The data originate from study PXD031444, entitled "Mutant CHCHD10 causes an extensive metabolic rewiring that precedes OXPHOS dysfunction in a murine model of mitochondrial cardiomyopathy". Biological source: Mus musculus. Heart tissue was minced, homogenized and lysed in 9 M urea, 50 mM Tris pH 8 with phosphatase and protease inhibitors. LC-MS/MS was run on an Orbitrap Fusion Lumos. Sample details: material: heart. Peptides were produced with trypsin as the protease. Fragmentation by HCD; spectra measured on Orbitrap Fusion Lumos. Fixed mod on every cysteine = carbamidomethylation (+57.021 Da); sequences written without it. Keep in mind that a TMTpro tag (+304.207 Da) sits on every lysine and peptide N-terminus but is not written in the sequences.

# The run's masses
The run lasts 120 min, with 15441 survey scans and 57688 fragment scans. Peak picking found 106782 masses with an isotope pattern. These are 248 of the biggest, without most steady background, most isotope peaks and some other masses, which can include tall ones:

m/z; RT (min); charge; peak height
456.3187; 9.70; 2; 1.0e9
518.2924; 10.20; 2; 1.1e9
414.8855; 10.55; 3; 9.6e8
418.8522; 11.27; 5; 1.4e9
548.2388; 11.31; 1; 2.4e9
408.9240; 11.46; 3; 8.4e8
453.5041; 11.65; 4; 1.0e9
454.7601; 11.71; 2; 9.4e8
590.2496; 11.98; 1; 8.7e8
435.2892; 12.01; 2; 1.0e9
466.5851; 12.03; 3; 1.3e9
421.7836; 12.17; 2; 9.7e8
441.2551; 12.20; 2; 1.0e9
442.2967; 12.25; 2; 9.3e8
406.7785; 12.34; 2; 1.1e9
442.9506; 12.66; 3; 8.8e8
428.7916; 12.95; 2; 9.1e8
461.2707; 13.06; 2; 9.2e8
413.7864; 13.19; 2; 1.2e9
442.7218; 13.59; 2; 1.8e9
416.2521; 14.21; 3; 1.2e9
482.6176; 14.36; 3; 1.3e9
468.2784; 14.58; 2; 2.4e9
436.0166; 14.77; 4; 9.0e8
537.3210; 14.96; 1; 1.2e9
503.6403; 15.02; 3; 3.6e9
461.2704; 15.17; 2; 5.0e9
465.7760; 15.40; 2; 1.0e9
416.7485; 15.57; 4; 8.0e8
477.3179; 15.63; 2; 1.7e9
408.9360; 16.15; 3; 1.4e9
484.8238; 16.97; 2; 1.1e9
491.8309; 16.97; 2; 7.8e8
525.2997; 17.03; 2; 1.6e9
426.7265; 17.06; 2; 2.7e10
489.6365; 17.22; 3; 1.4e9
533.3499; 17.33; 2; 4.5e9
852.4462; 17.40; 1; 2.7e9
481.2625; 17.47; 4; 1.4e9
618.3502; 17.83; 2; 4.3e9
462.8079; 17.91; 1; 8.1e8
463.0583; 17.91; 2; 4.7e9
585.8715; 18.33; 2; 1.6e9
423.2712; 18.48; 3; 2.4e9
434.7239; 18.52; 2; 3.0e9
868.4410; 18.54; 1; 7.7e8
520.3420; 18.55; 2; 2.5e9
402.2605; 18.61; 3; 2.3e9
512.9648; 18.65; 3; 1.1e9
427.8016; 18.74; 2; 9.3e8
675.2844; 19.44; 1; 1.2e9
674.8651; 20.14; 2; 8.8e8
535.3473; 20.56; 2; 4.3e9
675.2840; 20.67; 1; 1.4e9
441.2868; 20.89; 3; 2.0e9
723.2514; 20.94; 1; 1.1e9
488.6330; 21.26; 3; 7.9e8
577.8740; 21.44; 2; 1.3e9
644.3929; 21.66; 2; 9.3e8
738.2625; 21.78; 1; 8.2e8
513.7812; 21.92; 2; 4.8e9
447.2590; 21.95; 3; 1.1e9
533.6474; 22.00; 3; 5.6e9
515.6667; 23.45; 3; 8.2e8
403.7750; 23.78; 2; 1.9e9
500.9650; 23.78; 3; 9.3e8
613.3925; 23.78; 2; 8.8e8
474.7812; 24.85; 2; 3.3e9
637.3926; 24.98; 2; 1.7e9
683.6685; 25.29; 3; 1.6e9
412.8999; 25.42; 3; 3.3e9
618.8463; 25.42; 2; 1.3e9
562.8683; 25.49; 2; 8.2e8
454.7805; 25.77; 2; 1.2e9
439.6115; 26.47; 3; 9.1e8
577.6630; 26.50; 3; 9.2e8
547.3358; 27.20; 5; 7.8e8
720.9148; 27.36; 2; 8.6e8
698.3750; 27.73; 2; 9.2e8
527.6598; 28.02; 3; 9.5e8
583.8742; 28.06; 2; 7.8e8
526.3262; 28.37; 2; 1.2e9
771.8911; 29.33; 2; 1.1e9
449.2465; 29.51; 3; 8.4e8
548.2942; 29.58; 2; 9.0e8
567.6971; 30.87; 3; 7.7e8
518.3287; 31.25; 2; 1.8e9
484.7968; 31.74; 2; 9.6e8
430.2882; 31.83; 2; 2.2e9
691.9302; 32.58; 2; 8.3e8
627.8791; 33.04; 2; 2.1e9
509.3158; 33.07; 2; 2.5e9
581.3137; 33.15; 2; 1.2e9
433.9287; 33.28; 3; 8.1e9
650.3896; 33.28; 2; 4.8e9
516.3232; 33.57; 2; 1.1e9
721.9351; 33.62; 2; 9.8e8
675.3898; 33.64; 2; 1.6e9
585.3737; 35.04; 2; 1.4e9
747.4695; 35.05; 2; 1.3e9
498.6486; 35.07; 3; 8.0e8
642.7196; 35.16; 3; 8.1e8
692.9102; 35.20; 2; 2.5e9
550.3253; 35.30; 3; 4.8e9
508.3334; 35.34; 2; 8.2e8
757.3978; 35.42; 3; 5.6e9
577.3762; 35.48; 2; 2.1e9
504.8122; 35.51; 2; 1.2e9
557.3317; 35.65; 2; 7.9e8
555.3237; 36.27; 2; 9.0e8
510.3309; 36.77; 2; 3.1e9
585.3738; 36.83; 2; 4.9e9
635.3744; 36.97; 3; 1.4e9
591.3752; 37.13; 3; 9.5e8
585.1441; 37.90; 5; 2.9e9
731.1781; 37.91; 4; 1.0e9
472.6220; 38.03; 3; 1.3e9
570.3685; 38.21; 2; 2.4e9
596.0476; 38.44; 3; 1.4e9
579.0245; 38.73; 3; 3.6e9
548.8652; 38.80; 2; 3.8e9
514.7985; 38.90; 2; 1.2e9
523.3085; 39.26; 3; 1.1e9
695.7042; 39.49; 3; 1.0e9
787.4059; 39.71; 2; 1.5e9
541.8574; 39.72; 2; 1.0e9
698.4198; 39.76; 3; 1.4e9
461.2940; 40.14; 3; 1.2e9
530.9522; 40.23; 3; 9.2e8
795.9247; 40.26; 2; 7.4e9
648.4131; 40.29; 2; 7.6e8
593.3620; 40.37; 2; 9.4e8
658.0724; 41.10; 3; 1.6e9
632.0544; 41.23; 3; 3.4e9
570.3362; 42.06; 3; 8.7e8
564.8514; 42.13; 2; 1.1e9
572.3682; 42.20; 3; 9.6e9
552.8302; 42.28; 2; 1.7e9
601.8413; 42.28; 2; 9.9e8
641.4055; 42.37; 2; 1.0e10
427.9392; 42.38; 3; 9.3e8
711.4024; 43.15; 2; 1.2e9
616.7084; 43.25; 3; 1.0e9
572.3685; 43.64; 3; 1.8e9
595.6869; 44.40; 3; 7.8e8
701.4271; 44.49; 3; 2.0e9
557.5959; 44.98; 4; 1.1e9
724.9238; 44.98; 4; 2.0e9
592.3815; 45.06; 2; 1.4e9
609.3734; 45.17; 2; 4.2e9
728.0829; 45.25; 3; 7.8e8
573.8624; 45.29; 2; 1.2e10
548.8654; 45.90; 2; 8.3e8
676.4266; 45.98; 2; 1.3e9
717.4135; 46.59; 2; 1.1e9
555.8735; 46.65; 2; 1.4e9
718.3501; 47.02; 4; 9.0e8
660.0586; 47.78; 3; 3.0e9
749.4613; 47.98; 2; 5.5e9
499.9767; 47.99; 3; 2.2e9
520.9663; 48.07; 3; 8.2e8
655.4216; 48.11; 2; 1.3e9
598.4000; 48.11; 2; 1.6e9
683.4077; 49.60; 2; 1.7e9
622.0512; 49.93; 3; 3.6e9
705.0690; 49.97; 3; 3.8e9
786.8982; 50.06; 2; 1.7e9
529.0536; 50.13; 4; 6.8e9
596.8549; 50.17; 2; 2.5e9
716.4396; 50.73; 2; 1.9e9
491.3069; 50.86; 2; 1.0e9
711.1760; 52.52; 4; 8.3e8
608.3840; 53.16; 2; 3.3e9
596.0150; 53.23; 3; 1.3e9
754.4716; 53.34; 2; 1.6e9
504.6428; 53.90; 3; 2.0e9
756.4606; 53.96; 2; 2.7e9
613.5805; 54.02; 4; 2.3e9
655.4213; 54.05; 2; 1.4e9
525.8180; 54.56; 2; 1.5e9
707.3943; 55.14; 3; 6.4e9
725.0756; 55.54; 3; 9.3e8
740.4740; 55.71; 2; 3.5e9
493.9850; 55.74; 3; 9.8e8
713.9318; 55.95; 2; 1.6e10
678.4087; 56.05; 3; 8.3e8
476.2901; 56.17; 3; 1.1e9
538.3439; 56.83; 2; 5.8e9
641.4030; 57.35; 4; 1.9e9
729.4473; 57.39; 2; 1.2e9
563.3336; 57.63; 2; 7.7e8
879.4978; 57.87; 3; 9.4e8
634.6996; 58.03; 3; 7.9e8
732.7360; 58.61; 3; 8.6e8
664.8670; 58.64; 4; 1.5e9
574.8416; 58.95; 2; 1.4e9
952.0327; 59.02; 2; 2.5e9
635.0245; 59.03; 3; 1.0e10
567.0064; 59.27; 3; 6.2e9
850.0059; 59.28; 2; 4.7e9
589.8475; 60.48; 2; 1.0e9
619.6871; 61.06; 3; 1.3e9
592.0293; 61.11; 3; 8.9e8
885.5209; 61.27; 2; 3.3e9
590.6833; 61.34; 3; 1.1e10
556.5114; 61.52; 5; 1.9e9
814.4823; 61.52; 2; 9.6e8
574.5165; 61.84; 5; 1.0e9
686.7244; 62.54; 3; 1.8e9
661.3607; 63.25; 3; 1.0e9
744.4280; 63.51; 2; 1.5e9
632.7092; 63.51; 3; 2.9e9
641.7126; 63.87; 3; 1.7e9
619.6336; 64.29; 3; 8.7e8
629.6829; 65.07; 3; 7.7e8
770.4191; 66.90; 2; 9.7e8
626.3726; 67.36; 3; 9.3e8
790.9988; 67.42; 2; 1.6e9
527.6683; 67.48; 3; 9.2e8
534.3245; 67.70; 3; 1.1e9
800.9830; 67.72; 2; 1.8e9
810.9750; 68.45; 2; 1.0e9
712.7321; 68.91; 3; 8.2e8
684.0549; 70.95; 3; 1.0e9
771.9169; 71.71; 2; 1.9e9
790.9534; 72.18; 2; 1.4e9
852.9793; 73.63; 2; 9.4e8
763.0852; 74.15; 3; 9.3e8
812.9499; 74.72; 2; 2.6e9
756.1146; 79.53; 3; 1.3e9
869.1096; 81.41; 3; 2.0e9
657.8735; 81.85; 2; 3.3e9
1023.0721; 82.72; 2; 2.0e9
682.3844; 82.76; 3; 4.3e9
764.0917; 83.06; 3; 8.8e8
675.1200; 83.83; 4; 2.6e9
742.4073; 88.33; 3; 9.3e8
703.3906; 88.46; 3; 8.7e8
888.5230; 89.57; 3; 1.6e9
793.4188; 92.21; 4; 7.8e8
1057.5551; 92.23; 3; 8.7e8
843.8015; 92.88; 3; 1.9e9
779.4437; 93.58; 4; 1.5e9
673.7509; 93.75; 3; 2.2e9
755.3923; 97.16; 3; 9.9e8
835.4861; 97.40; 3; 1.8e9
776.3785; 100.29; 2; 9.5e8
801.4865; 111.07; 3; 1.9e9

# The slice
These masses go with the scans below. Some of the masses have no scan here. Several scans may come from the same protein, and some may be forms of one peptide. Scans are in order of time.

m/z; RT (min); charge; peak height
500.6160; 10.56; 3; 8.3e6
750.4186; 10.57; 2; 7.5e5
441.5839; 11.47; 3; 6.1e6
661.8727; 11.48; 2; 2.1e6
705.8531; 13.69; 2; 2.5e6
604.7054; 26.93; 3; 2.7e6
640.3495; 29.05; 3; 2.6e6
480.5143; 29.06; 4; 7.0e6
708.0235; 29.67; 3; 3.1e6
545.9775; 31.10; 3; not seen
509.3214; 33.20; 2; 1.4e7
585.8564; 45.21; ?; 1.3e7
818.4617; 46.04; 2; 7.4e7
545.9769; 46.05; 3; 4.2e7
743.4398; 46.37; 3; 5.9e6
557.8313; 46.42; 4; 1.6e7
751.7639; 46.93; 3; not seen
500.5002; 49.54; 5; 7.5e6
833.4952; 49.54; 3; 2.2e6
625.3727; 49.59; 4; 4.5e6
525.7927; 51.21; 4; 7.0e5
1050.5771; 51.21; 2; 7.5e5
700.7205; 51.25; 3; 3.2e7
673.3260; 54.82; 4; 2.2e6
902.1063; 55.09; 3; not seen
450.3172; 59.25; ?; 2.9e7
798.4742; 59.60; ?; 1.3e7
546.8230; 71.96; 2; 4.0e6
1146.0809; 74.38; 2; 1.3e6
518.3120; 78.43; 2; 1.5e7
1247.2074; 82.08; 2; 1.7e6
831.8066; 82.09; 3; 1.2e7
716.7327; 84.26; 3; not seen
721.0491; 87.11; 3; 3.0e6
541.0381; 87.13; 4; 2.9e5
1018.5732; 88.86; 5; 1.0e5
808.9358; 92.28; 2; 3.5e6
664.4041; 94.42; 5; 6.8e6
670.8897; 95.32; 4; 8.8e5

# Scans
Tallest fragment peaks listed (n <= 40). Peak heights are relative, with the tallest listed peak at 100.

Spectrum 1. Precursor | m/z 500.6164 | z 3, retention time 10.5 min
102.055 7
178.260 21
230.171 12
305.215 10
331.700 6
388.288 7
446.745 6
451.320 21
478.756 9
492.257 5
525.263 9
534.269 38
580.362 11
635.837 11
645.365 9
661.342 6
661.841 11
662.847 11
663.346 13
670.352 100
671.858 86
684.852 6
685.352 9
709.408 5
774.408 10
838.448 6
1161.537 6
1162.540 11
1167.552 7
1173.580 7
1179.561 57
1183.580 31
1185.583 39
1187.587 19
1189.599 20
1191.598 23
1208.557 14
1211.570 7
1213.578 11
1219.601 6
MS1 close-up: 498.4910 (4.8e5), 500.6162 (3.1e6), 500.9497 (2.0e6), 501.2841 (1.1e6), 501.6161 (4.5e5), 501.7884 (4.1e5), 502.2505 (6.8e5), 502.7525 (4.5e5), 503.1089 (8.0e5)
Matches:
1. GSGREEEK	fairly confident
Source protein: Neurofilament medium polypeptide (Nefm, P08553)
Assignments:
imm. E	102.055
whole tag	305.215
b4++	331.700
y1	451.320
b7++	525.263
y2	580.362
b4-NH3	645.365
y3	709.408
b5-NH3	774.408
y4	838.448

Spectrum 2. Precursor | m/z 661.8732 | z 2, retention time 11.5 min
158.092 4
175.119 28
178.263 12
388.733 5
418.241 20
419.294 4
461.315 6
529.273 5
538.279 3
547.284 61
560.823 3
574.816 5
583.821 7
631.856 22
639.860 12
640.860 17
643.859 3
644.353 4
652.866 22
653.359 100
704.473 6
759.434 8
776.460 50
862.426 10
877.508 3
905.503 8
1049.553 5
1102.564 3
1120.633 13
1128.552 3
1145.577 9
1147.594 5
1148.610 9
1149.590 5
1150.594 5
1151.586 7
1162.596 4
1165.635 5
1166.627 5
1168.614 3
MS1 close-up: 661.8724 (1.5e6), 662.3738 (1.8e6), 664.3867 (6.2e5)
Matches:
1. RVTDEGSVR	confident
Source protein: Synaptopodin 2-like protein (Synpo2l, Q8BWB1)
Assignments:
y1-NH3	158.092
y1	175.119
b4++	388.733
y4	418.241
b1	461.315
y5-H2O	529.273
y5	547.284
b8++	574.816
parent-H2O++	652.866
parent-NH3++	653.359
b4-NH3	759.434
b4	776.460
y8	862.426
a5	877.508
b5	905.503
b7	1049.553

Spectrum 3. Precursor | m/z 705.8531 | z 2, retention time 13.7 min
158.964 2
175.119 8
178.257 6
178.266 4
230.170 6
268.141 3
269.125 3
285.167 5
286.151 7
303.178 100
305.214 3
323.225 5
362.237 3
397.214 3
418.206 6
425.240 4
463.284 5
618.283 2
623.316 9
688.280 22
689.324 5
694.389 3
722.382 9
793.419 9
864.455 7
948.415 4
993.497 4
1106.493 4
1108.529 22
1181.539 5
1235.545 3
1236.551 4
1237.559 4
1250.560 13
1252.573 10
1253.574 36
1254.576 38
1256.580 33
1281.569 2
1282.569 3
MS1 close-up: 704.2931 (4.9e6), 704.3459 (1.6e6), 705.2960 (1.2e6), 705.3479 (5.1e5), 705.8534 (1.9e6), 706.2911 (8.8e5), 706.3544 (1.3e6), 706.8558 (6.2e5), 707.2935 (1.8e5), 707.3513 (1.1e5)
Matches:
1. GTCVAAEDQR	fairly confident
Assignments:
y1	175.119
y2-H2O	285.167
y2-NH3	286.151
y2	303.178
whole tag	305.214
b1	362.237
y3	418.206
b2	463.284
y5	618.283
b3	623.316
y6	689.324
a4	694.389
b4	722.382
b5	793.419
b6	864.455
y8	948.415
b7	993.497
b8	1108.529

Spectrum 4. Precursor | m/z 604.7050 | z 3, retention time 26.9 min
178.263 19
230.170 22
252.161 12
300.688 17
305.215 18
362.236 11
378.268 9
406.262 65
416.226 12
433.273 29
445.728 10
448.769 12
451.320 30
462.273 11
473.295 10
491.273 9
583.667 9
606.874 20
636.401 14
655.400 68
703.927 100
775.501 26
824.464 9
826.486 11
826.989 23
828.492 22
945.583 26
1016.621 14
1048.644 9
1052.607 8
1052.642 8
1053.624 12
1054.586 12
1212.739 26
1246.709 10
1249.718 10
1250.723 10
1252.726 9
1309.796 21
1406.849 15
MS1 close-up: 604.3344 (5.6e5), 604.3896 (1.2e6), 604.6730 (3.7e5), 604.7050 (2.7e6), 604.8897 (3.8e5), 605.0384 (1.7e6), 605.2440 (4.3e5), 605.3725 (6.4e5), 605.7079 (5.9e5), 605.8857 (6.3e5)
Matches:
1. TPPPVAPKPGSR	confident
Source protein: Synaptopodin 2-like protein (Synpo2l, Q8BWB1)
Assignments:
whole tag	305.215
a1	378.268
b1	406.262
y4	416.226
internal-PPPVA	462.273
y6++	473.295
y9++	606.874
y10++	655.400
y11++	703.927
y6	945.583
y7	1016.621
y9	1212.739
y10	1309.796
y11	1406.849

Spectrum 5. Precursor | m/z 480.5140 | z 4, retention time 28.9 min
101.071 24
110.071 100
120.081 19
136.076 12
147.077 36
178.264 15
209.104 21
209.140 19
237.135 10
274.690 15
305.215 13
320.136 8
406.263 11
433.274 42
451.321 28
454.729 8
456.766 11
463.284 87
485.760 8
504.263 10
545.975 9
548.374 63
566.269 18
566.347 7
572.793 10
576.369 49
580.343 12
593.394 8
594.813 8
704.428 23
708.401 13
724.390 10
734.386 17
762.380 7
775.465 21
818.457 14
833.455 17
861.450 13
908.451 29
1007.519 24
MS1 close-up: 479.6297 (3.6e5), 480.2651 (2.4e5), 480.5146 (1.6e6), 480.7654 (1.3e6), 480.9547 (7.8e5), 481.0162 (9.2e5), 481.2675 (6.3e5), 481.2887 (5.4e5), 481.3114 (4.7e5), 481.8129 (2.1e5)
Matches:
1. TGLQAHVWRPGAGHQ	confident
Source protein: Synaptopodin 2-like protein (Synpo2l, Q8BWB1)
Assignments:
imm. Q	101.071
imm. H	110.071
y1	147.077
internal-AH	209.104
internal-HV-CO	209.140
internal-HV	237.135
whole tag	305.215
b1	406.263
y8++	454.729
b6++	456.766
b2	463.284
y9++	504.263
b13+++	545.975
a3	548.374
y6	566.269
y10++	572.793
b3	576.369
b4	704.428
b5	775.465
b13++	818.457
y8	908.451
y9	1007.519

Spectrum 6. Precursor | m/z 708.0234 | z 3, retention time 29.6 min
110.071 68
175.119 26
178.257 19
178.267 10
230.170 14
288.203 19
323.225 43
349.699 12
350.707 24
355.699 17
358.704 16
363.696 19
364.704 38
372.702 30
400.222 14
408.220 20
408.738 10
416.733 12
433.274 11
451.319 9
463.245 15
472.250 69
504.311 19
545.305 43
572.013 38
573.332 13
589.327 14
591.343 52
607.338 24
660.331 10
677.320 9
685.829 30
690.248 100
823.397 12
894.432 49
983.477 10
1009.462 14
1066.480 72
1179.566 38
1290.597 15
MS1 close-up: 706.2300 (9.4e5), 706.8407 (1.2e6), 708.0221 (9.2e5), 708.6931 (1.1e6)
Matches:
1. QASH(+15.99)AQLGDAYDQEIR	leaning
Source protein: Neurofilament medium polypeptide (Nefm, P08553), if the peptide is right
Assignments:
imm. H	110.071
y1	175.119
y2	288.203
b4-H2O++	363.696
b4++	372.702
y3-NH3	400.222
b5++	408.220
b1	433.274
b6-H2O++	463.245
b6++	472.250
b2	504.311
y4	545.305
b3-H2O	573.332
b3	591.343
y5	660.331
y6	823.397
y7	894.432
y8	1009.462
y9	1066.480
y10	1179.566
y11-NH3	1290.597

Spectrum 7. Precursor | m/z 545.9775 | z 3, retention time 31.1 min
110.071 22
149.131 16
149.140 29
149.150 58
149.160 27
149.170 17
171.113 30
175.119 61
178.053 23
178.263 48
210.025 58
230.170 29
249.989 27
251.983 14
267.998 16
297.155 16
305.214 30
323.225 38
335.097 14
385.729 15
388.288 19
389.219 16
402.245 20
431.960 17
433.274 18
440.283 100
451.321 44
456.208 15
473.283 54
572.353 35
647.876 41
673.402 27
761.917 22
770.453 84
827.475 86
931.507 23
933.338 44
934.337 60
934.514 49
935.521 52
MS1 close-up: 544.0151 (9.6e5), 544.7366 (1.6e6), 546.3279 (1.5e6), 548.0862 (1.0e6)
Matches:
1. LGGNYGPTVAVQR	confident
Source protein: Branched-chain-amino-acid aminotransferase, mitochondrial (Bcat2, O35855)
Assignments:
y1	175.119
whole tag	305.214
y7++	385.729
y3	402.245
y4	473.283
y5	572.353
y6	673.402
y7	770.453
y8	827.475

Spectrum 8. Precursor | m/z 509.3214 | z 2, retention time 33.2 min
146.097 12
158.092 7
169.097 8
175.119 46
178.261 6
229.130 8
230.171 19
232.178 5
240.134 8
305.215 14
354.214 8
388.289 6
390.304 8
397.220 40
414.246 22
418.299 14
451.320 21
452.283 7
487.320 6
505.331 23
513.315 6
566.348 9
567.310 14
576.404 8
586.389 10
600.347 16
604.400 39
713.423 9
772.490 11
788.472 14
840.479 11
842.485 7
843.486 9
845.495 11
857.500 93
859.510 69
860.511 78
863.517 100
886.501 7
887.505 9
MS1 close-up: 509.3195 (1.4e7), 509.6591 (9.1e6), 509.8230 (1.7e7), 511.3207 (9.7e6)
Matches:
1. ISVPAAR	confident
Source protein: Synaptopodin 2-like protein (Synpo2l, Q8BWB1)
Assignments:
y1-NH3	158.092
y1	175.119
y2-NH3	229.130
internal-PAA	240.134
whole tag	305.215
a1	390.304
y4-NH3	397.220
y4	414.246
b1	418.299
b2-H2O	487.320
b2	505.331
y5	513.315
a3	576.404
b3-H2O	586.389
y6	600.347
b3	604.400
b5	772.490

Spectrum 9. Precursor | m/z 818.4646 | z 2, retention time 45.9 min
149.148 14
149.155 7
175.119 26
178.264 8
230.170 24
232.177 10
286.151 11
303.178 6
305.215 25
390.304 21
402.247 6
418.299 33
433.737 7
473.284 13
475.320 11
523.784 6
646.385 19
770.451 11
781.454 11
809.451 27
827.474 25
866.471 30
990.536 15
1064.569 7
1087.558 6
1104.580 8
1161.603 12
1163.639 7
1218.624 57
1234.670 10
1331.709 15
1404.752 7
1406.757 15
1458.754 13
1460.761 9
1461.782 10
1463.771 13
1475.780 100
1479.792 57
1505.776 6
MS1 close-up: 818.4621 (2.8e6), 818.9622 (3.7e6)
Same neutral mass as scan 7, at another charge, but 15 min later. Shared peaks include that scan's y1, y3, y4, y7 and y8.
Matches:
1. LGGNYGPTVAVQR	confident
Source protein: Branched-chain-amino-acid aminotransferase, mitochondrial (Bcat2, O35855)
Assignments:
y1	175.119
y2-NH3	286.151
y2	303.178
whole tag	305.215
a1	390.304
y3	402.247
b1	418.299
y4	473.284
b2	475.320
b4	646.385
y7	770.451
a5	781.454
b5	809.451
y8	827.474
b6	866.471
y9	990.536
b8	1064.569
y10-NH3	1087.558
y10	1104.580
y11	1161.603
b9	1163.639
y12	1218.624
b10	1234.670

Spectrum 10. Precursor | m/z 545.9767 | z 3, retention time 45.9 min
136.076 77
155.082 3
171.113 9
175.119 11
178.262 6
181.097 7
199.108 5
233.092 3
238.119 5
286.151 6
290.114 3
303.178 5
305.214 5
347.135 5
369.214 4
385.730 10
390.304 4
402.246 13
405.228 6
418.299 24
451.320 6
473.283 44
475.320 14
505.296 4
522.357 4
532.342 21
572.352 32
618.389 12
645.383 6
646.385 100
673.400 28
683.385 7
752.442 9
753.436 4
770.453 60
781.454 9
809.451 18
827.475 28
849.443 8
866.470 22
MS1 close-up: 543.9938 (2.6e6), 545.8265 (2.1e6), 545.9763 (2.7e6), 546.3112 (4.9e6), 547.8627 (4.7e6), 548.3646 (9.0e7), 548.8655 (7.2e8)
Same precursor as scan 7, but 15 min later. Shared peaks include that scan's y1, y3, y4, y5, y6, y7, y7++ and y8.
Matches:
1. LGGNYGPTVAVQR	confident
Source protein: Branched-chain-amino-acid aminotransferase, mitochondrial (Bcat2, O35855)
Assignments:
imm. Y	136.076
internal-GP	155.082
internal-VA	171.113
y1	175.119
internal-PT-H2O	181.097
internal-PT	199.108
y2-NH3	286.151
y2	303.178
whole tag	305.214
internal-PTVA	369.214
y7++	385.730
a1	390.304
y3	402.246
b1	418.299
y4	473.283
b2	475.320
b3	532.342
y5	572.352
a4	618.389
b4	646.385
y6	673.400
y7-H2O	752.442
y7	770.453
a5	781.454
b5	809.451
y8	827.475
b6-NH3	849.443
b6	866.470

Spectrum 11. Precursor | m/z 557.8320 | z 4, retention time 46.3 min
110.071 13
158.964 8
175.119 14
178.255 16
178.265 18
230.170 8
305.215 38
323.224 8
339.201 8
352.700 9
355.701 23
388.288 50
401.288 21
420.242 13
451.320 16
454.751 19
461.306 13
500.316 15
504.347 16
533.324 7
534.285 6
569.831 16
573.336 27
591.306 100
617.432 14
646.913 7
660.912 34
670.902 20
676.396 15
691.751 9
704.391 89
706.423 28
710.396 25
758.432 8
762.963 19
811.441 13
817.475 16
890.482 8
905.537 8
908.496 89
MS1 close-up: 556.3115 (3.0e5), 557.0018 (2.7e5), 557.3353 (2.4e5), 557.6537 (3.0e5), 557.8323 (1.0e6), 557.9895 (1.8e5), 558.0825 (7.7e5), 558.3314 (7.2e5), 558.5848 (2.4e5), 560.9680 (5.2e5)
Matches:
1. DNGLLAKPTHGDIIR	confident
Source protein: Ornithine aminotransferase, mitochondrial (Oat, P29758)
Assignments:
imm. H	110.071
y1	175.119
whole tag	305.215
y6++	355.701
y3	401.288
b1	420.242
y8++	454.751
internal-AK	504.347
b2	534.285
y5	573.336
b3	591.306
internal-LAK	617.432
b7++	660.912
y9++	670.902
a4	676.396
b4	704.391
y10++	706.423
y6	710.396
y11++	762.963
y7	811.441
b5	817.475
y8-H2O	890.482
y8	908.496

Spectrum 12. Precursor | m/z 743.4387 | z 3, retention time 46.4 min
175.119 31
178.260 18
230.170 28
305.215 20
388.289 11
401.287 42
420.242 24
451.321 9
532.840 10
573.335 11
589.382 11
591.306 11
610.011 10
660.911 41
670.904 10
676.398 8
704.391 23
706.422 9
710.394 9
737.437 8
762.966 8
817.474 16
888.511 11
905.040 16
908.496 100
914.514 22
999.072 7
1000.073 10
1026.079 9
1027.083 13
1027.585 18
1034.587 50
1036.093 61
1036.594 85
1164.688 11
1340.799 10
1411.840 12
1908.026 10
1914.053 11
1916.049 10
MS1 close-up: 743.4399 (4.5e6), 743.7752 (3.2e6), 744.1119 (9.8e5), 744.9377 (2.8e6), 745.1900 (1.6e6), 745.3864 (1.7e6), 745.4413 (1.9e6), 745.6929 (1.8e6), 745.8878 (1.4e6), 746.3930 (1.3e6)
The same neutral mass as scan 11, at another charge and at about the same time. The peaks in common include that scan's y1, y3, y5, y6, y8, y9++, y10++ and y11++.
Matches:
1. DNGLLAKPTHGDIIR	confident
Source protein: Ornithine aminotransferase, mitochondrial (Oat, P29758)
Assignments:
y1	175.119
whole tag	305.215
y3	401.287
b1	420.242
y5	573.335
b3	591.306
b7++	660.911
y9++	670.904
a4	676.398
b4	704.391
y10++	706.422
y6	710.394
parent-H2O+++	737.437
y11++	762.966
b5	817.474
b6	888.511
y14++	905.040
y8	908.496
b12++	914.514
y9	1340.799
y10	1411.840

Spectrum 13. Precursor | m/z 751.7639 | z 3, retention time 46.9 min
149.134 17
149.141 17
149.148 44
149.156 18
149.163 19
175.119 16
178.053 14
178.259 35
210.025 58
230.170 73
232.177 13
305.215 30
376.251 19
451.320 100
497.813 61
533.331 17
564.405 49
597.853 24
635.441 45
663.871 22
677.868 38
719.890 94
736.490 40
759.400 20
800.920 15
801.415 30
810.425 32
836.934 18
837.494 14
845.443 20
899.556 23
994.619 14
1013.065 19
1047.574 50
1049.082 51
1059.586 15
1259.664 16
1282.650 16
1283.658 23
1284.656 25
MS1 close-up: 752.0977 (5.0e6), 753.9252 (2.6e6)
Matches:
1. AKADAECYTALK	confident
Source protein: Erlin-2 (Erlin2, Q8BFZ9)
Assignments:
whole tag	305.215
b1	376.251
y1	451.320
b4++	497.813
b5++	533.331
y2	564.405
b6++	597.853
y3	635.441
b7++	677.868
y4	736.490
b8++	759.400
b9-H2O++	800.920
b9-NH3++	801.415
b10-NH3++	836.934
b10++	845.443
y5	899.556
b4	994.619
y6	1059.586
y8	1259.664

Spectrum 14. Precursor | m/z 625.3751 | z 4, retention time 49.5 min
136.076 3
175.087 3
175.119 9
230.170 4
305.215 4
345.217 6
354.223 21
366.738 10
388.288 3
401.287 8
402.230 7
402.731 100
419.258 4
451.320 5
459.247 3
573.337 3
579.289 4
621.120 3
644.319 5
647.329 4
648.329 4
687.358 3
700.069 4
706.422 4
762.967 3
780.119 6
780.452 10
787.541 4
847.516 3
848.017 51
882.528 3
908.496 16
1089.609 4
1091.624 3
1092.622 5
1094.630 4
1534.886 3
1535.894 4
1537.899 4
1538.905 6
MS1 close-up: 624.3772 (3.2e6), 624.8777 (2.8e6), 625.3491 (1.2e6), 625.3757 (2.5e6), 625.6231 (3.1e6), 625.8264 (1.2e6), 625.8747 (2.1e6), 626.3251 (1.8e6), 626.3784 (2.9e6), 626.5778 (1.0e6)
Compared with scan 11, the neutral mass is about 270.17 Da heavier. Shared peaks include scan 11's y1, y3, y5, y8, y10++ and y11++.
Matches:
1. LRDN(+0.98)GLLAKPTHGDIIR	confident
Source protein: Ornithine aminotransferase, mitochondrial (Oat, P29758)
Assignments:
y1	175.119
whole tag	305.215
b3++	345.217
y3	401.287
b4++	402.731
y5	573.337
parent-NH3++++	621.120
b14+++	700.069
y10++	706.422
y11++	762.967
y13++	848.017
y8	908.496

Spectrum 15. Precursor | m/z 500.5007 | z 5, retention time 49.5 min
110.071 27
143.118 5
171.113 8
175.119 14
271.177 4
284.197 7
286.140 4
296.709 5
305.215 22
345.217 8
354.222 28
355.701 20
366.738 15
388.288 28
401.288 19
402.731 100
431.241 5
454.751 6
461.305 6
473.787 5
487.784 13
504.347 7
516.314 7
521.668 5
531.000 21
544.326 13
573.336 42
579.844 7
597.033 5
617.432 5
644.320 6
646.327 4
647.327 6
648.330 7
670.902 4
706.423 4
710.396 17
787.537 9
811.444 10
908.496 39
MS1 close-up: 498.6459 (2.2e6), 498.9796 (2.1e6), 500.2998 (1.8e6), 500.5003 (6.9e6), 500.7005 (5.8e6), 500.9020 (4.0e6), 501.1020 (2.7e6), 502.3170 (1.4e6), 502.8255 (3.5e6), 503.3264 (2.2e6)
Same neutral mass as scan 14, at another charge and at about the same time. Shared peaks include that scan's b3++, b4++, y1, y3, y5, y8 and y10++.
Matches:
1. LRDN(+0.98)GLLAKPTHGDIIR	confident
Source protein: Ornithine aminotransferase, mitochondrial (Oat, P29758)
Assignments:
imm. H	110.071
internal-GL-CO	143.118
internal-GL	171.113
y1	175.119
y2-NH3	271.177
internal-GLL	284.197
internal-N(+0.98)GL	286.140
whole tag	305.215
b3++	345.217
y6++	355.701
y3	401.288
b4++	402.731
b5++	431.241
y8++	454.751
b6++	487.784
internal-AK	504.347
y4	516.314
b9+++	531.000
b7++	544.326
y5	573.336
b8++	579.844
b11+++	597.033
internal-LAK	617.432
y9++	670.902
y10++	706.423
y6	710.396
y7	811.444
y8	908.496

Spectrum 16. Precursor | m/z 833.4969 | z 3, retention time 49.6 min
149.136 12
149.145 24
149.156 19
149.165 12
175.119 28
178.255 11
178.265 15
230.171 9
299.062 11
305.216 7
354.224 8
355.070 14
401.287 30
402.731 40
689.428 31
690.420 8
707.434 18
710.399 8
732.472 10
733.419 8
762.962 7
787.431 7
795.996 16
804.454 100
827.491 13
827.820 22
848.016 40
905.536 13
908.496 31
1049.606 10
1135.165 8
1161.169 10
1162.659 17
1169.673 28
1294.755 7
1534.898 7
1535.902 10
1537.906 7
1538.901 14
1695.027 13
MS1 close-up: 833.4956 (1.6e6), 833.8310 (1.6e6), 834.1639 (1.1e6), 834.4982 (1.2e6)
Same neutral mass as scan 15, at another charge and at about the same time. Shared peaks include scan 15's b4++, y1, y3, y6 and y8.
Matches:
1. LRDN(+0.98)GLLAKPTHGDIIR	fairly confident
Source protein: Ornithine aminotransferase, mitochondrial (Oat, P29758)
Assignments:
y1	175.119
whole tag	305.216
y3	401.287
b4++	402.731
b3	689.428
y6	710.399
y11++	762.962
b4-NH3	787.431
b9++	795.996
b4	804.454
parent-H2O+++	827.491
parent-NH3+++	827.820
y13++	848.016
y14++	905.536
y8	908.496
b14++	1049.606
y13	1695.027

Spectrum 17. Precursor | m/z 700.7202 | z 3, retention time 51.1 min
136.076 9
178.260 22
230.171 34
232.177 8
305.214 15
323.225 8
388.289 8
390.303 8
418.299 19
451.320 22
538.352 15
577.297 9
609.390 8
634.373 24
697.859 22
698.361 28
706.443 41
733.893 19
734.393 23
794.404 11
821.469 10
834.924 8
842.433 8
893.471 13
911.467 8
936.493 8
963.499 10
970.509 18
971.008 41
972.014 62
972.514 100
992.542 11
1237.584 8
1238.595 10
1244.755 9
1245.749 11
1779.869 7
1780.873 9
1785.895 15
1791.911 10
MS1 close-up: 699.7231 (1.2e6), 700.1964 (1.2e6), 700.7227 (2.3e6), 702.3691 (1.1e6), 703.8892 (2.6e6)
Matches:
1. LTDCVVMRDPASK	confident
Source protein: Heterogeneous nuclear ribonucleoproteins A2/B1 (Hnrnpa2b1, O88569)
Assignments:
whole tag	305.214
a1	390.303
b1	418.299
y1	451.320
y2	538.352
y3	609.390
b3	634.373
b9++	697.859
b9++ M+1	698.361
y4	706.443
y10++	733.893
y10++ M+1	734.393
b4	794.404
y5	821.469
b5	893.471
b6	992.542

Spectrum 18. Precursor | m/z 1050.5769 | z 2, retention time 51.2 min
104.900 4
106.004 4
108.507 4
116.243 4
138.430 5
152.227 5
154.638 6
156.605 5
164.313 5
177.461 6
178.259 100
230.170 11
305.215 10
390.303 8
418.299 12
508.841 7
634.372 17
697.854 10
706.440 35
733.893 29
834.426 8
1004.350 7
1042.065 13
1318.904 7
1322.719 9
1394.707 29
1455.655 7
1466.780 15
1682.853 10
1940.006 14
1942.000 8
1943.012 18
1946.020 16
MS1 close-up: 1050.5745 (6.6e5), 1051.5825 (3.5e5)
The same neutral mass as scan 17, in a different charge state and at about the same time. The peaks in common include that scan's b1, b3, b9++, y4 and y10++.
Matches:
1. LTDCVVMRDPASK	fairly confident
Source protein: Heterogeneous nuclear ribonucleoproteins A2/B1 (Hnrnpa2b1, O88569)
Assignments:
whole tag	305.215
a1	390.303
b1	418.299
b3	634.372
b9++	697.854
y4	706.440
y10++	733.893
parent-NH3++	1042.065
b9	1394.707
y10	1466.780
y12	1682.853

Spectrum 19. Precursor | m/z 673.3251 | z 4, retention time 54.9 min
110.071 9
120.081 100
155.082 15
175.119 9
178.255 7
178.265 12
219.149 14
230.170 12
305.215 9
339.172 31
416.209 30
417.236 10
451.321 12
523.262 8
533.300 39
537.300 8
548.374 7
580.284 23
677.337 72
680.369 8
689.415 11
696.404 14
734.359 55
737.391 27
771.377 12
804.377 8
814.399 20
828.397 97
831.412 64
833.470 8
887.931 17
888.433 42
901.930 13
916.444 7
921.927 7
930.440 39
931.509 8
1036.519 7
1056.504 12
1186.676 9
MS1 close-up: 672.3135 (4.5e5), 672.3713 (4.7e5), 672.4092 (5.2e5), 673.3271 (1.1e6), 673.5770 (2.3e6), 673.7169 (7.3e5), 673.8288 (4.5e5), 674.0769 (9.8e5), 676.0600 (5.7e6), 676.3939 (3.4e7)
Matches:
1. GGNFGFGDSR(+14.02)GGGGNFGPGPGSNFR	leaning
2. GGNFGFGD(+14.02)SRGGGGNFGPGPGSNFR	doubtful
Same sequence; the site is what is uncertain.
Source protein: Heterogeneous nuclear ribonucleoproteins A2/B1 (Hnrnpa2b1, O88569), if the peptide is right
Assignments, taking the likeliest candidate:
imm. F	120.081
internal-GP	155.082
y1	175.119
whole tag	305.215
y6++	339.172
y8++	416.209
y4	523.262
b3	533.300
y5	580.284
y6	677.337
b4	680.369
y7	734.359
b5	737.391
b14++	771.377
b15++	828.397
y8	831.412
y9	888.433
b16++	901.930
b17-NH3++	921.927
b17++	930.440
b8	1056.504

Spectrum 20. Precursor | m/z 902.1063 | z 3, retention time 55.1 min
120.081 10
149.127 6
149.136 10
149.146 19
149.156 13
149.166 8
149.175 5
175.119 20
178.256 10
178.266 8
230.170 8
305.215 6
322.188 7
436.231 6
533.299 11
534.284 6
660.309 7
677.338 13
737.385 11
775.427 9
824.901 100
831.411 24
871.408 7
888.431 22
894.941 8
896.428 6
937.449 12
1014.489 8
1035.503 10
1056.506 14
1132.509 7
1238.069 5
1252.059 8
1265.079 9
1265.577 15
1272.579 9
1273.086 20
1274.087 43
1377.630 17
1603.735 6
Matches:
1. GGNFGFGDSR(+28.03)GGGGNFGPGPGSNFR	tentative
Source protein: Heterogeneous nuclear ribonucleoproteins A2/B1 (Hnrnpa2b1, O88569), if the peptide is right
Assignments:
imm. F	120.081
y1	175.119
whole tag	305.215
y2	322.188
y3	436.231
b3	533.299
y6-NH3	660.309
y6	677.338
b5	737.385
y17++	824.901
y8	831.411
y9-NH3	871.408
y9	888.431
parent-NH3+++	896.428
b17++	937.449
b19++	1014.489
y10	1035.503
b8	1056.506
y11-NH3	1132.509
y15	1377.630

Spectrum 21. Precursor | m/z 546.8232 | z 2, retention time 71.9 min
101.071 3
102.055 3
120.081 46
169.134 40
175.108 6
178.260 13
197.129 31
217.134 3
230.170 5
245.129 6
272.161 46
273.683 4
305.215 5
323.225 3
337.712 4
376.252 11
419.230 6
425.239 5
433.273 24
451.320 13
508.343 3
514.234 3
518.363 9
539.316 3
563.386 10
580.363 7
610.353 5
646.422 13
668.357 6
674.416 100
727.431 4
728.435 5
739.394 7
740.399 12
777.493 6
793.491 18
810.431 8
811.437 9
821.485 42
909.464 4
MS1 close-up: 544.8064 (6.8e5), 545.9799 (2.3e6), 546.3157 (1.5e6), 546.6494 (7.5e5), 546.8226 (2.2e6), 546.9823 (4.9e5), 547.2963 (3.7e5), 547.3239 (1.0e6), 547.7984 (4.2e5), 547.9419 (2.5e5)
Matches:
1. AGLQFPVG	confident
Source protein: Histone H2AX (H2ax, P27661) (or a close relative)
Assignments:
imm. Q	101.071
imm. F	120.081
internal-PV-CO	169.134
y2	175.108
internal-PV	197.129
internal-FP-CO	217.134
internal-FP	245.129
y3	272.161
whole tag	305.215
b1	376.252
y4	419.230
b2	433.273
a3	518.363
a4	646.422
b4	674.416
a5	793.491
b5	821.485

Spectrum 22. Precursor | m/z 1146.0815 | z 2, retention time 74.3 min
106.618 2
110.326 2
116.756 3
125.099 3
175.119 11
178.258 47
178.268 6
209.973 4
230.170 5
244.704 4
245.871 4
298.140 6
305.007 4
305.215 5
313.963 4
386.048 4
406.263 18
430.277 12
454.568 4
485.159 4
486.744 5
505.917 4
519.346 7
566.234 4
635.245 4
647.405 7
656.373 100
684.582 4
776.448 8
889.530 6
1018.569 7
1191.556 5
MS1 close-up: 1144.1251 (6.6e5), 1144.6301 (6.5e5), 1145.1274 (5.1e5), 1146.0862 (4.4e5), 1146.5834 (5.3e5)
Matches:
1. TLQELEEMQNDPEAIAR	confident
Source protein: Vacuolar protein sorting-associated protein 37C (Vps37c, Q8R105)
Assignments:
y1	175.119
internal-PEA	298.140
whole tag	305.215
b1	406.263
y4	430.277
b2	519.346
b3	647.405
y6	656.373
b4	776.448
b5	889.530
b6	1018.569

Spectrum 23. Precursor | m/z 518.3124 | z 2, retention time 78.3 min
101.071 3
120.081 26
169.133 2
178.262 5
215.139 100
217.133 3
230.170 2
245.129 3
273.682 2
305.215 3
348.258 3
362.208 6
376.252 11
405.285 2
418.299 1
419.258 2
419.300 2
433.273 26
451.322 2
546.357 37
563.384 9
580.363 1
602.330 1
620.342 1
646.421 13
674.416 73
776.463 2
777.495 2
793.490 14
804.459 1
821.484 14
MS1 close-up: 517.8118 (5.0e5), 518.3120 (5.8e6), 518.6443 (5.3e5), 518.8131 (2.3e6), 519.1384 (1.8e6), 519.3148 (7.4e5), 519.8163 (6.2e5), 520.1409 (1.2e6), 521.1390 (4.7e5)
Against scan 21, the neutral mass is about 57.02 Da lighter. The peaks in common include scan 21's b1, b2, b4 and b5. Moved by the same mass: scan 21's y3 to 215.139 (y2 here), y4 to 362.208 (y3 here).
Matches:
1. AGLQFPV	fairly confident
Source protein: Histone H2AX (H2ax, P27661) (or a close relative)
Assignments:
imm. Q	101.071
imm. F	120.081
y2	215.139
internal-FP-CO	217.133
internal-FP	245.129
whole tag	305.215
a1	348.258
y3	362.208
b1	376.252
b2	433.273
b3	546.357
a4	646.421
b4	674.416
a5	793.490
b5-NH3	804.459
b5	821.484

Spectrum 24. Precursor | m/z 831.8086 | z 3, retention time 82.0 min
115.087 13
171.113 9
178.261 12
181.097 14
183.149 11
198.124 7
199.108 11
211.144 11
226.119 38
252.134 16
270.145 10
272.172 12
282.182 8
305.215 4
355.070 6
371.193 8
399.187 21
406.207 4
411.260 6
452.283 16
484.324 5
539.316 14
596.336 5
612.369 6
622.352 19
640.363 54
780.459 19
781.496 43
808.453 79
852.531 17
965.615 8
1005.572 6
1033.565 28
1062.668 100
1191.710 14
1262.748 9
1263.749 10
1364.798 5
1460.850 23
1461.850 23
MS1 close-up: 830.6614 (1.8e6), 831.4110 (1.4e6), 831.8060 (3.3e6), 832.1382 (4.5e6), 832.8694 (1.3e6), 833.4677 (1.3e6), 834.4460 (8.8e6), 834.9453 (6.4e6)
Matches:
1. FSTPAPQPTAEPLAPTVLVPR	confident
Source protein: Synaptopodin 2-like protein (Synpo2l, Q8BWB1)
Assignments:
internal-TP-CO	171.113
internal-TP-H2O	181.097
internal-PL-CO	183.149
internal-PQ-CO	198.124
internal-TP	199.108
internal-PL	211.144
internal-PQ	226.119
internal-TPA-H2O	252.134
internal-TPA	270.145
y2	272.172
internal-PLA	282.182
whole tag	305.215
internal-PTAE	399.187
internal-PTVL	411.260
b1	452.283
y4	484.324
b2	539.316
a3	612.369
b3-H2O	622.352
b3	640.363
a5	780.459
y7	781.496
b5	808.453
y8	852.531
y9	965.615
a7	1005.572
b7	1033.565
y10	1062.668
y11	1191.710
y12	1262.748
y12 M+1	1263.749
y14	1460.850
y14 M+1	1461.850

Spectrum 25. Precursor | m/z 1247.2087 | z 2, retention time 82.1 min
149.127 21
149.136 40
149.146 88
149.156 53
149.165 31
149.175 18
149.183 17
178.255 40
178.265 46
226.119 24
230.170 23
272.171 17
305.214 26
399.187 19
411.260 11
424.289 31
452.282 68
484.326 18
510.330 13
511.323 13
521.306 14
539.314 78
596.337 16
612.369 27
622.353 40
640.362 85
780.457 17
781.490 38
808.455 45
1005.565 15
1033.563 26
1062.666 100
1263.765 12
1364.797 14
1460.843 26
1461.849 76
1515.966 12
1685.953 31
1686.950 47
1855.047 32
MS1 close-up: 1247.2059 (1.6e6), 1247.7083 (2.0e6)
The same neutral mass as scan 24, at another charge and at about the same time. The peaks in common include that scan's b3, b5, b7, y2, y4, y7, y10 and y14.
Matches:
1. FSTPAPQPTAEPLAPTVLVPR	fairly confident
Source protein: Synaptopodin 2-like protein (Synpo2l, Q8BWB1)
Assignments:
internal-PQ	226.119
y2	272.171
whole tag	305.214
internal-PTAE	399.187
internal-PTVL	411.260
a1	424.289
b1	452.282
y4	484.326
internal-PTVLV	510.330
a2	511.323
b2-H2O	521.306
b2	539.314
a3	612.369
b3-H2O	622.353
b3	640.362
a5	780.457
y7	781.490
b5	808.455
a7	1005.565
b7	1033.563
y10	1062.666
y14	1460.843
y16	1685.953
y16 M+1	1686.950

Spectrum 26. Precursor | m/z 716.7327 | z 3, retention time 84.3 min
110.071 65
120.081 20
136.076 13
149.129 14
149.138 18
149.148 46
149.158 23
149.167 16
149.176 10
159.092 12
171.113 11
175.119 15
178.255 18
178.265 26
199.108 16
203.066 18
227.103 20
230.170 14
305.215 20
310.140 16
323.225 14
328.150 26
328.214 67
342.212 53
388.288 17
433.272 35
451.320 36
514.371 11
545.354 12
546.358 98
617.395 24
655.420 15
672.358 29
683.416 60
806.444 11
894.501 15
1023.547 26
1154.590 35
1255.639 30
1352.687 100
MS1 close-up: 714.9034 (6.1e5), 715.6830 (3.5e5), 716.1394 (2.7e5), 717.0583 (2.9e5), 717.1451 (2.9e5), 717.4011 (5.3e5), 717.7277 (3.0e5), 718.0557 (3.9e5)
Matches:
1. QLHIPTMEN(-17.03)GPELILR	leaning
Source protein: Branched-chain-amino-acid aminotransferase, mitochondrial (Bcat2, O35855), if the peptide is right
Assignments:
imm. H	110.071
internal-PT-CO	171.113
y1	175.119
internal-PT	199.108
internal-PE	227.103
whole tag	305.215
b3++	342.212
b1	433.272
y4	514.371
b2	546.358
a3	655.420
b3	683.416
y8	894.501
y9	1023.547
y10	1154.590
y11	1255.639
y12	1352.687

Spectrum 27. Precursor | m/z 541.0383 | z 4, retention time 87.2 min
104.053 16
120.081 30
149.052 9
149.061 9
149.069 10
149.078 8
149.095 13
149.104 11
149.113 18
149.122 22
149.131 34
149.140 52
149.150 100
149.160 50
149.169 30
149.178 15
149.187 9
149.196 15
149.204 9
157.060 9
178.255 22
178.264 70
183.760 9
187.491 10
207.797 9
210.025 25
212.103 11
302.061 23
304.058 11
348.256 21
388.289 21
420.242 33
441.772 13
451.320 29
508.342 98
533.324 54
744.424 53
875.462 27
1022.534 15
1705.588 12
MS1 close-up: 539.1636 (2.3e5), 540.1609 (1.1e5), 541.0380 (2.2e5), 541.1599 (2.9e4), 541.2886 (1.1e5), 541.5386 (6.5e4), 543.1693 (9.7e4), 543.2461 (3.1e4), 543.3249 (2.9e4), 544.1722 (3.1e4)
Matches:
1. DIPNMFMDSAGGLGK	confident
Source protein: Erlin-2 (Erlin2, Q8BFZ9)
Assignments:
imm. M	104.053
imm. F	120.081
b1	420.242
y1	451.320
y2	508.342
b2	533.324
b4	744.424
b5	875.462
b6	1022.534

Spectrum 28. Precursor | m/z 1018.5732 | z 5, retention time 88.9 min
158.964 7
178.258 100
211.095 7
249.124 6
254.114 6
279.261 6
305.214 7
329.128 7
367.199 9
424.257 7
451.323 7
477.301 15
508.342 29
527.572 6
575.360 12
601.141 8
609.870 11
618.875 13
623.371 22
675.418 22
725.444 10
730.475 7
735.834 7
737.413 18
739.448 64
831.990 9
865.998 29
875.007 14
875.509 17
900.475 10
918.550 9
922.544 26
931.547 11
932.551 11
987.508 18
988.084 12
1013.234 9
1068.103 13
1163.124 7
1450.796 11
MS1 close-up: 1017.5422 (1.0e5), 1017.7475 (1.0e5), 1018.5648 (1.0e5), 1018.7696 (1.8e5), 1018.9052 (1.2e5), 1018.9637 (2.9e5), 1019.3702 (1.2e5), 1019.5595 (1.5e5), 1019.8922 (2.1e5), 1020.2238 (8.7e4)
Matches:
1. SEKPVSIQPSSILCPAPVLNKDGETLEVSISYNDGK	fairly confident
Source protein: Anthrax toxin receptor 2 (Antxr2, Q6DFX2)
Assignments:
whole tag	305.214
internal-CPA	329.128
internal-PVLN	424.257
y1	451.323
b3++	477.301
y2	508.342
b5++	575.360
b6-H2O++	609.870
b6++	618.875
y3	623.371
b7++	675.418
y4	737.413
b8++	739.448
b11-H2O++	865.998
b11++	875.007
b11++ M+1	875.509
y5	900.475
b12-H2O++	922.544
b12++	931.547
y6	987.508
b13++	988.084
b14++	1068.103

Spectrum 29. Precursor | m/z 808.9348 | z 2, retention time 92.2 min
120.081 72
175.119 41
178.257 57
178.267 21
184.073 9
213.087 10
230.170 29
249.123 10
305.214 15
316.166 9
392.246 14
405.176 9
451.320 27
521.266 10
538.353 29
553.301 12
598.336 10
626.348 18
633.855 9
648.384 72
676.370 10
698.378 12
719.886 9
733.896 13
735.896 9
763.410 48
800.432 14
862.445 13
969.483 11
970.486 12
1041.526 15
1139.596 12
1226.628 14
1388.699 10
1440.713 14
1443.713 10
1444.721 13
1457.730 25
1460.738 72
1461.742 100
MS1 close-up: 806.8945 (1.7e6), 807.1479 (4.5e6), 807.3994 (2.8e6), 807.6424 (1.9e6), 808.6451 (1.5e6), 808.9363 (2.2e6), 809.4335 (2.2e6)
Matches:
1. SSFIDDAFALAR	fairly confident
Source protein: Glutamyl aminopeptidase (Enpep, P16406)
Assignments:
imm. F	120.081
y1	175.119
whole tag	305.214
b1	392.246
internal-DAFA	405.176
b3	626.348
y6	648.384
y7	763.410
b6	969.483
b6 M+1	970.486

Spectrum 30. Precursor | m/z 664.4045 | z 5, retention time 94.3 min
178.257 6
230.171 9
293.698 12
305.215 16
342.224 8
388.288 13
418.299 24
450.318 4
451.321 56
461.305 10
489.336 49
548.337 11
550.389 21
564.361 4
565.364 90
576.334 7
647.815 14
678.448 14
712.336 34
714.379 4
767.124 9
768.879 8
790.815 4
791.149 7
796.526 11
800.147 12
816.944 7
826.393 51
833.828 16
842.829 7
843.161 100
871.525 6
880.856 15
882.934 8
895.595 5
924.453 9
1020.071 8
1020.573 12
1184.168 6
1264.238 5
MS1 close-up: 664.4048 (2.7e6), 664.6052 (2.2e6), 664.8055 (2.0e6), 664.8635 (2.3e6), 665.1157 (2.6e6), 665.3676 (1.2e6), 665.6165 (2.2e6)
Matches:
1. LAPPLVIKEDEIRESVEIINK	confident
Source protein: Ornithine aminotransferase, mitochondrial (Oat, P29758)
Assignments:
whole tag	305.215
b1	418.299
y1	451.321
b2	489.336
y2-NH3	548.337
y2	565.364
y3	678.448
b15+++	767.124
b5	796.526
b16+++	800.147
b17+++	843.161
b18+++	880.856
b6	895.595
b17++	1264.238

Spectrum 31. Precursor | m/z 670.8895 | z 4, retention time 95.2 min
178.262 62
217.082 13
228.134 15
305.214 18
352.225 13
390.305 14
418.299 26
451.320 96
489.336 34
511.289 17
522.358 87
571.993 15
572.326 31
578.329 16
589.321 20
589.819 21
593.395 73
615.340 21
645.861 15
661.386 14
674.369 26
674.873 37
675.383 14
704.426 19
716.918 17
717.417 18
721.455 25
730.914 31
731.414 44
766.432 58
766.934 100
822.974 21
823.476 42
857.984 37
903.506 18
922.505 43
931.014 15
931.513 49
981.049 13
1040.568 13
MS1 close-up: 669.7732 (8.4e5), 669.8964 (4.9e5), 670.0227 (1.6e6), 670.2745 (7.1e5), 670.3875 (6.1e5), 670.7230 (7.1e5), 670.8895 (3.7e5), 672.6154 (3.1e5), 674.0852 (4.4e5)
Matches:
1. IQDLEHHLGLALSEVQAAK	confident
Source protein: Rab GTPase-activating protein 1 (Rabgap1, A2AWA9)
Assignments:
internal-SE	217.082
internal-VQ	228.134
whole tag	305.214
a1	390.305
b1	418.299
y1	451.320
b11+++	511.289
y2	522.358
b7++	589.321
b7++ M+1	589.819
y3	593.395
b8++	645.861
b3	661.386
b9++	674.369
b9++ M+1	674.873
y4-NH3	704.426
y4	721.455
b10++	730.914
b10++ M+1	731.414
b11++	766.432
b11++ M+1	766.934
b12++	822.974
b13-NH3++	857.984
b5	903.506
b14-NH3++	922.505
b14++	931.014
b6	1040.568

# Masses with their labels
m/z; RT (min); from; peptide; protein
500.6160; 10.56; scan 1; GSGREEEK; Nefm
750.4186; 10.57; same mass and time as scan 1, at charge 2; GSGREEEK; Nefm
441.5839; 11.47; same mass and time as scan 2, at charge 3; RVTDEGSVR; Synpo2l
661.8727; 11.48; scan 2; RVTDEGSVR; Synpo2l
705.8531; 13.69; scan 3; GTCVAAEDQR; -
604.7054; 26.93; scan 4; TPPPVAPKPGSR; Synpo2l
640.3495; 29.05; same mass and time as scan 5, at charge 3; TGLQAHVWRPGAGHQ; Synpo2l
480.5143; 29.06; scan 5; TGLQAHVWRPGAGHQ; Synpo2l
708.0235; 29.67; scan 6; QASH(+15.99)AQLGDAYDQEIR (uncertain); Nefm, if the peptide is right
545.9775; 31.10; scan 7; LGGNYGPTVAVQR; Bcat2
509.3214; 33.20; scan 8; ISVPAAR; Synpo2l
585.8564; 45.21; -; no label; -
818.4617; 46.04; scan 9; LGGNYGPTVAVQR; Bcat2
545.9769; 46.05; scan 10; LGGNYGPTVAVQR; Bcat2
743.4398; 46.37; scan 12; DNGLLAKPTHGDIIR; Oat
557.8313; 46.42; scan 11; DNGLLAKPTHGDIIR; Oat
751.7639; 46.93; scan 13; AKADAECYTALK; Erlin2
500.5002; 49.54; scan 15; LRDN(+0.98)GLLAKPTHGDIIR; Oat
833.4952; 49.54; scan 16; LRDN(+0.98)GLLAKPTHGDIIR; Oat
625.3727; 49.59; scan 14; LRDN(+0.98)GLLAKPTHGDIIR; Oat
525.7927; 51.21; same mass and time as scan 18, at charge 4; LTDCVVMRDPASK; Hnrnpa2b1
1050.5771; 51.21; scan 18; LTDCVVMRDPASK; Hnrnpa2b1
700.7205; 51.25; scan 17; LTDCVVMRDPASK; Hnrnpa2b1
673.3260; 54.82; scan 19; GGNFGFGDSR(+14.02)GGGGNFGPGPGSNFR (uncertain); Hnrnpa2b1, if the peptide is right
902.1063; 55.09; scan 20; GGNFGFGDSR(+28.03)GGGGNFGPGPGSNFR (only a guess); Hnrnpa2b1, if the peptide is right
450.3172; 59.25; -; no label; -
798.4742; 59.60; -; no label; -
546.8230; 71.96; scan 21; AGLQFPVG; H2ax (or a close relative)
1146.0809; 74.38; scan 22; TLQELEEMQNDPEAIAR; Vps37c
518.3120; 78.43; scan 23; AGLQFPV; H2ax (or a close relative)
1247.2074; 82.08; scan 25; FSTPAPQPTAEPLAPTVLVPR; Synpo2l
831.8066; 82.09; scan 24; FSTPAPQPTAEPLAPTVLVPR; Synpo2l
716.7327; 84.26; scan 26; QLHIPTMEN(-17.03)GPELILR (uncertain); Bcat2, if the peptide is right
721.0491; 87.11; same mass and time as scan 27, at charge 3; DIPNMFMDSAGGLGK; Erlin2
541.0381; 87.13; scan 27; DIPNMFMDSAGGLGK; Erlin2
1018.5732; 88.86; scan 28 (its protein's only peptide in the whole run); SEKPVSIQPSSILCPAPVLNKDGETLEVSISYNDGK; Antxr2 (rests on one peptide)
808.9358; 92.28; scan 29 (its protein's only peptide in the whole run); SSFIDDAFALAR; Enpep (rests on one peptide)
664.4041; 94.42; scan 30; LAPPLVIKEDEIRESVEIINK; Oat
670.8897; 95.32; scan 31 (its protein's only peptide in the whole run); IQDLEHHLGLALSEVQAAK; Rabgap1 (rests on one peptide)

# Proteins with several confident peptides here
- Scans 2, 4, 5, 8, 24 and 25: 5 peptides of Synaptopodin 2-like protein (Synpo2l, Q8BWB1). These scans cover residues 83-91, 611-617, 718-729, 889-909 and 961-975 of its 975 residues.
- Scans 11, 12, 14, 15, 16 and 30: 3 peptides of Ornithine aminotransferase, mitochondrial (Oat, P29758). These scans cover residues 397-434 of its 439 residues.
- Scans 13 and 27: 2 peptides of Erlin-2 (Erlin2, Q8BFZ9). These scans cover residues 256-267 and 300-314 of its 340 residues.
- Scans 21 and 23: 2 peptides of Histone H2AX (H2ax, P27661). These scans cover residues 22-29 of its 143 residues. Each could also come from a close relative.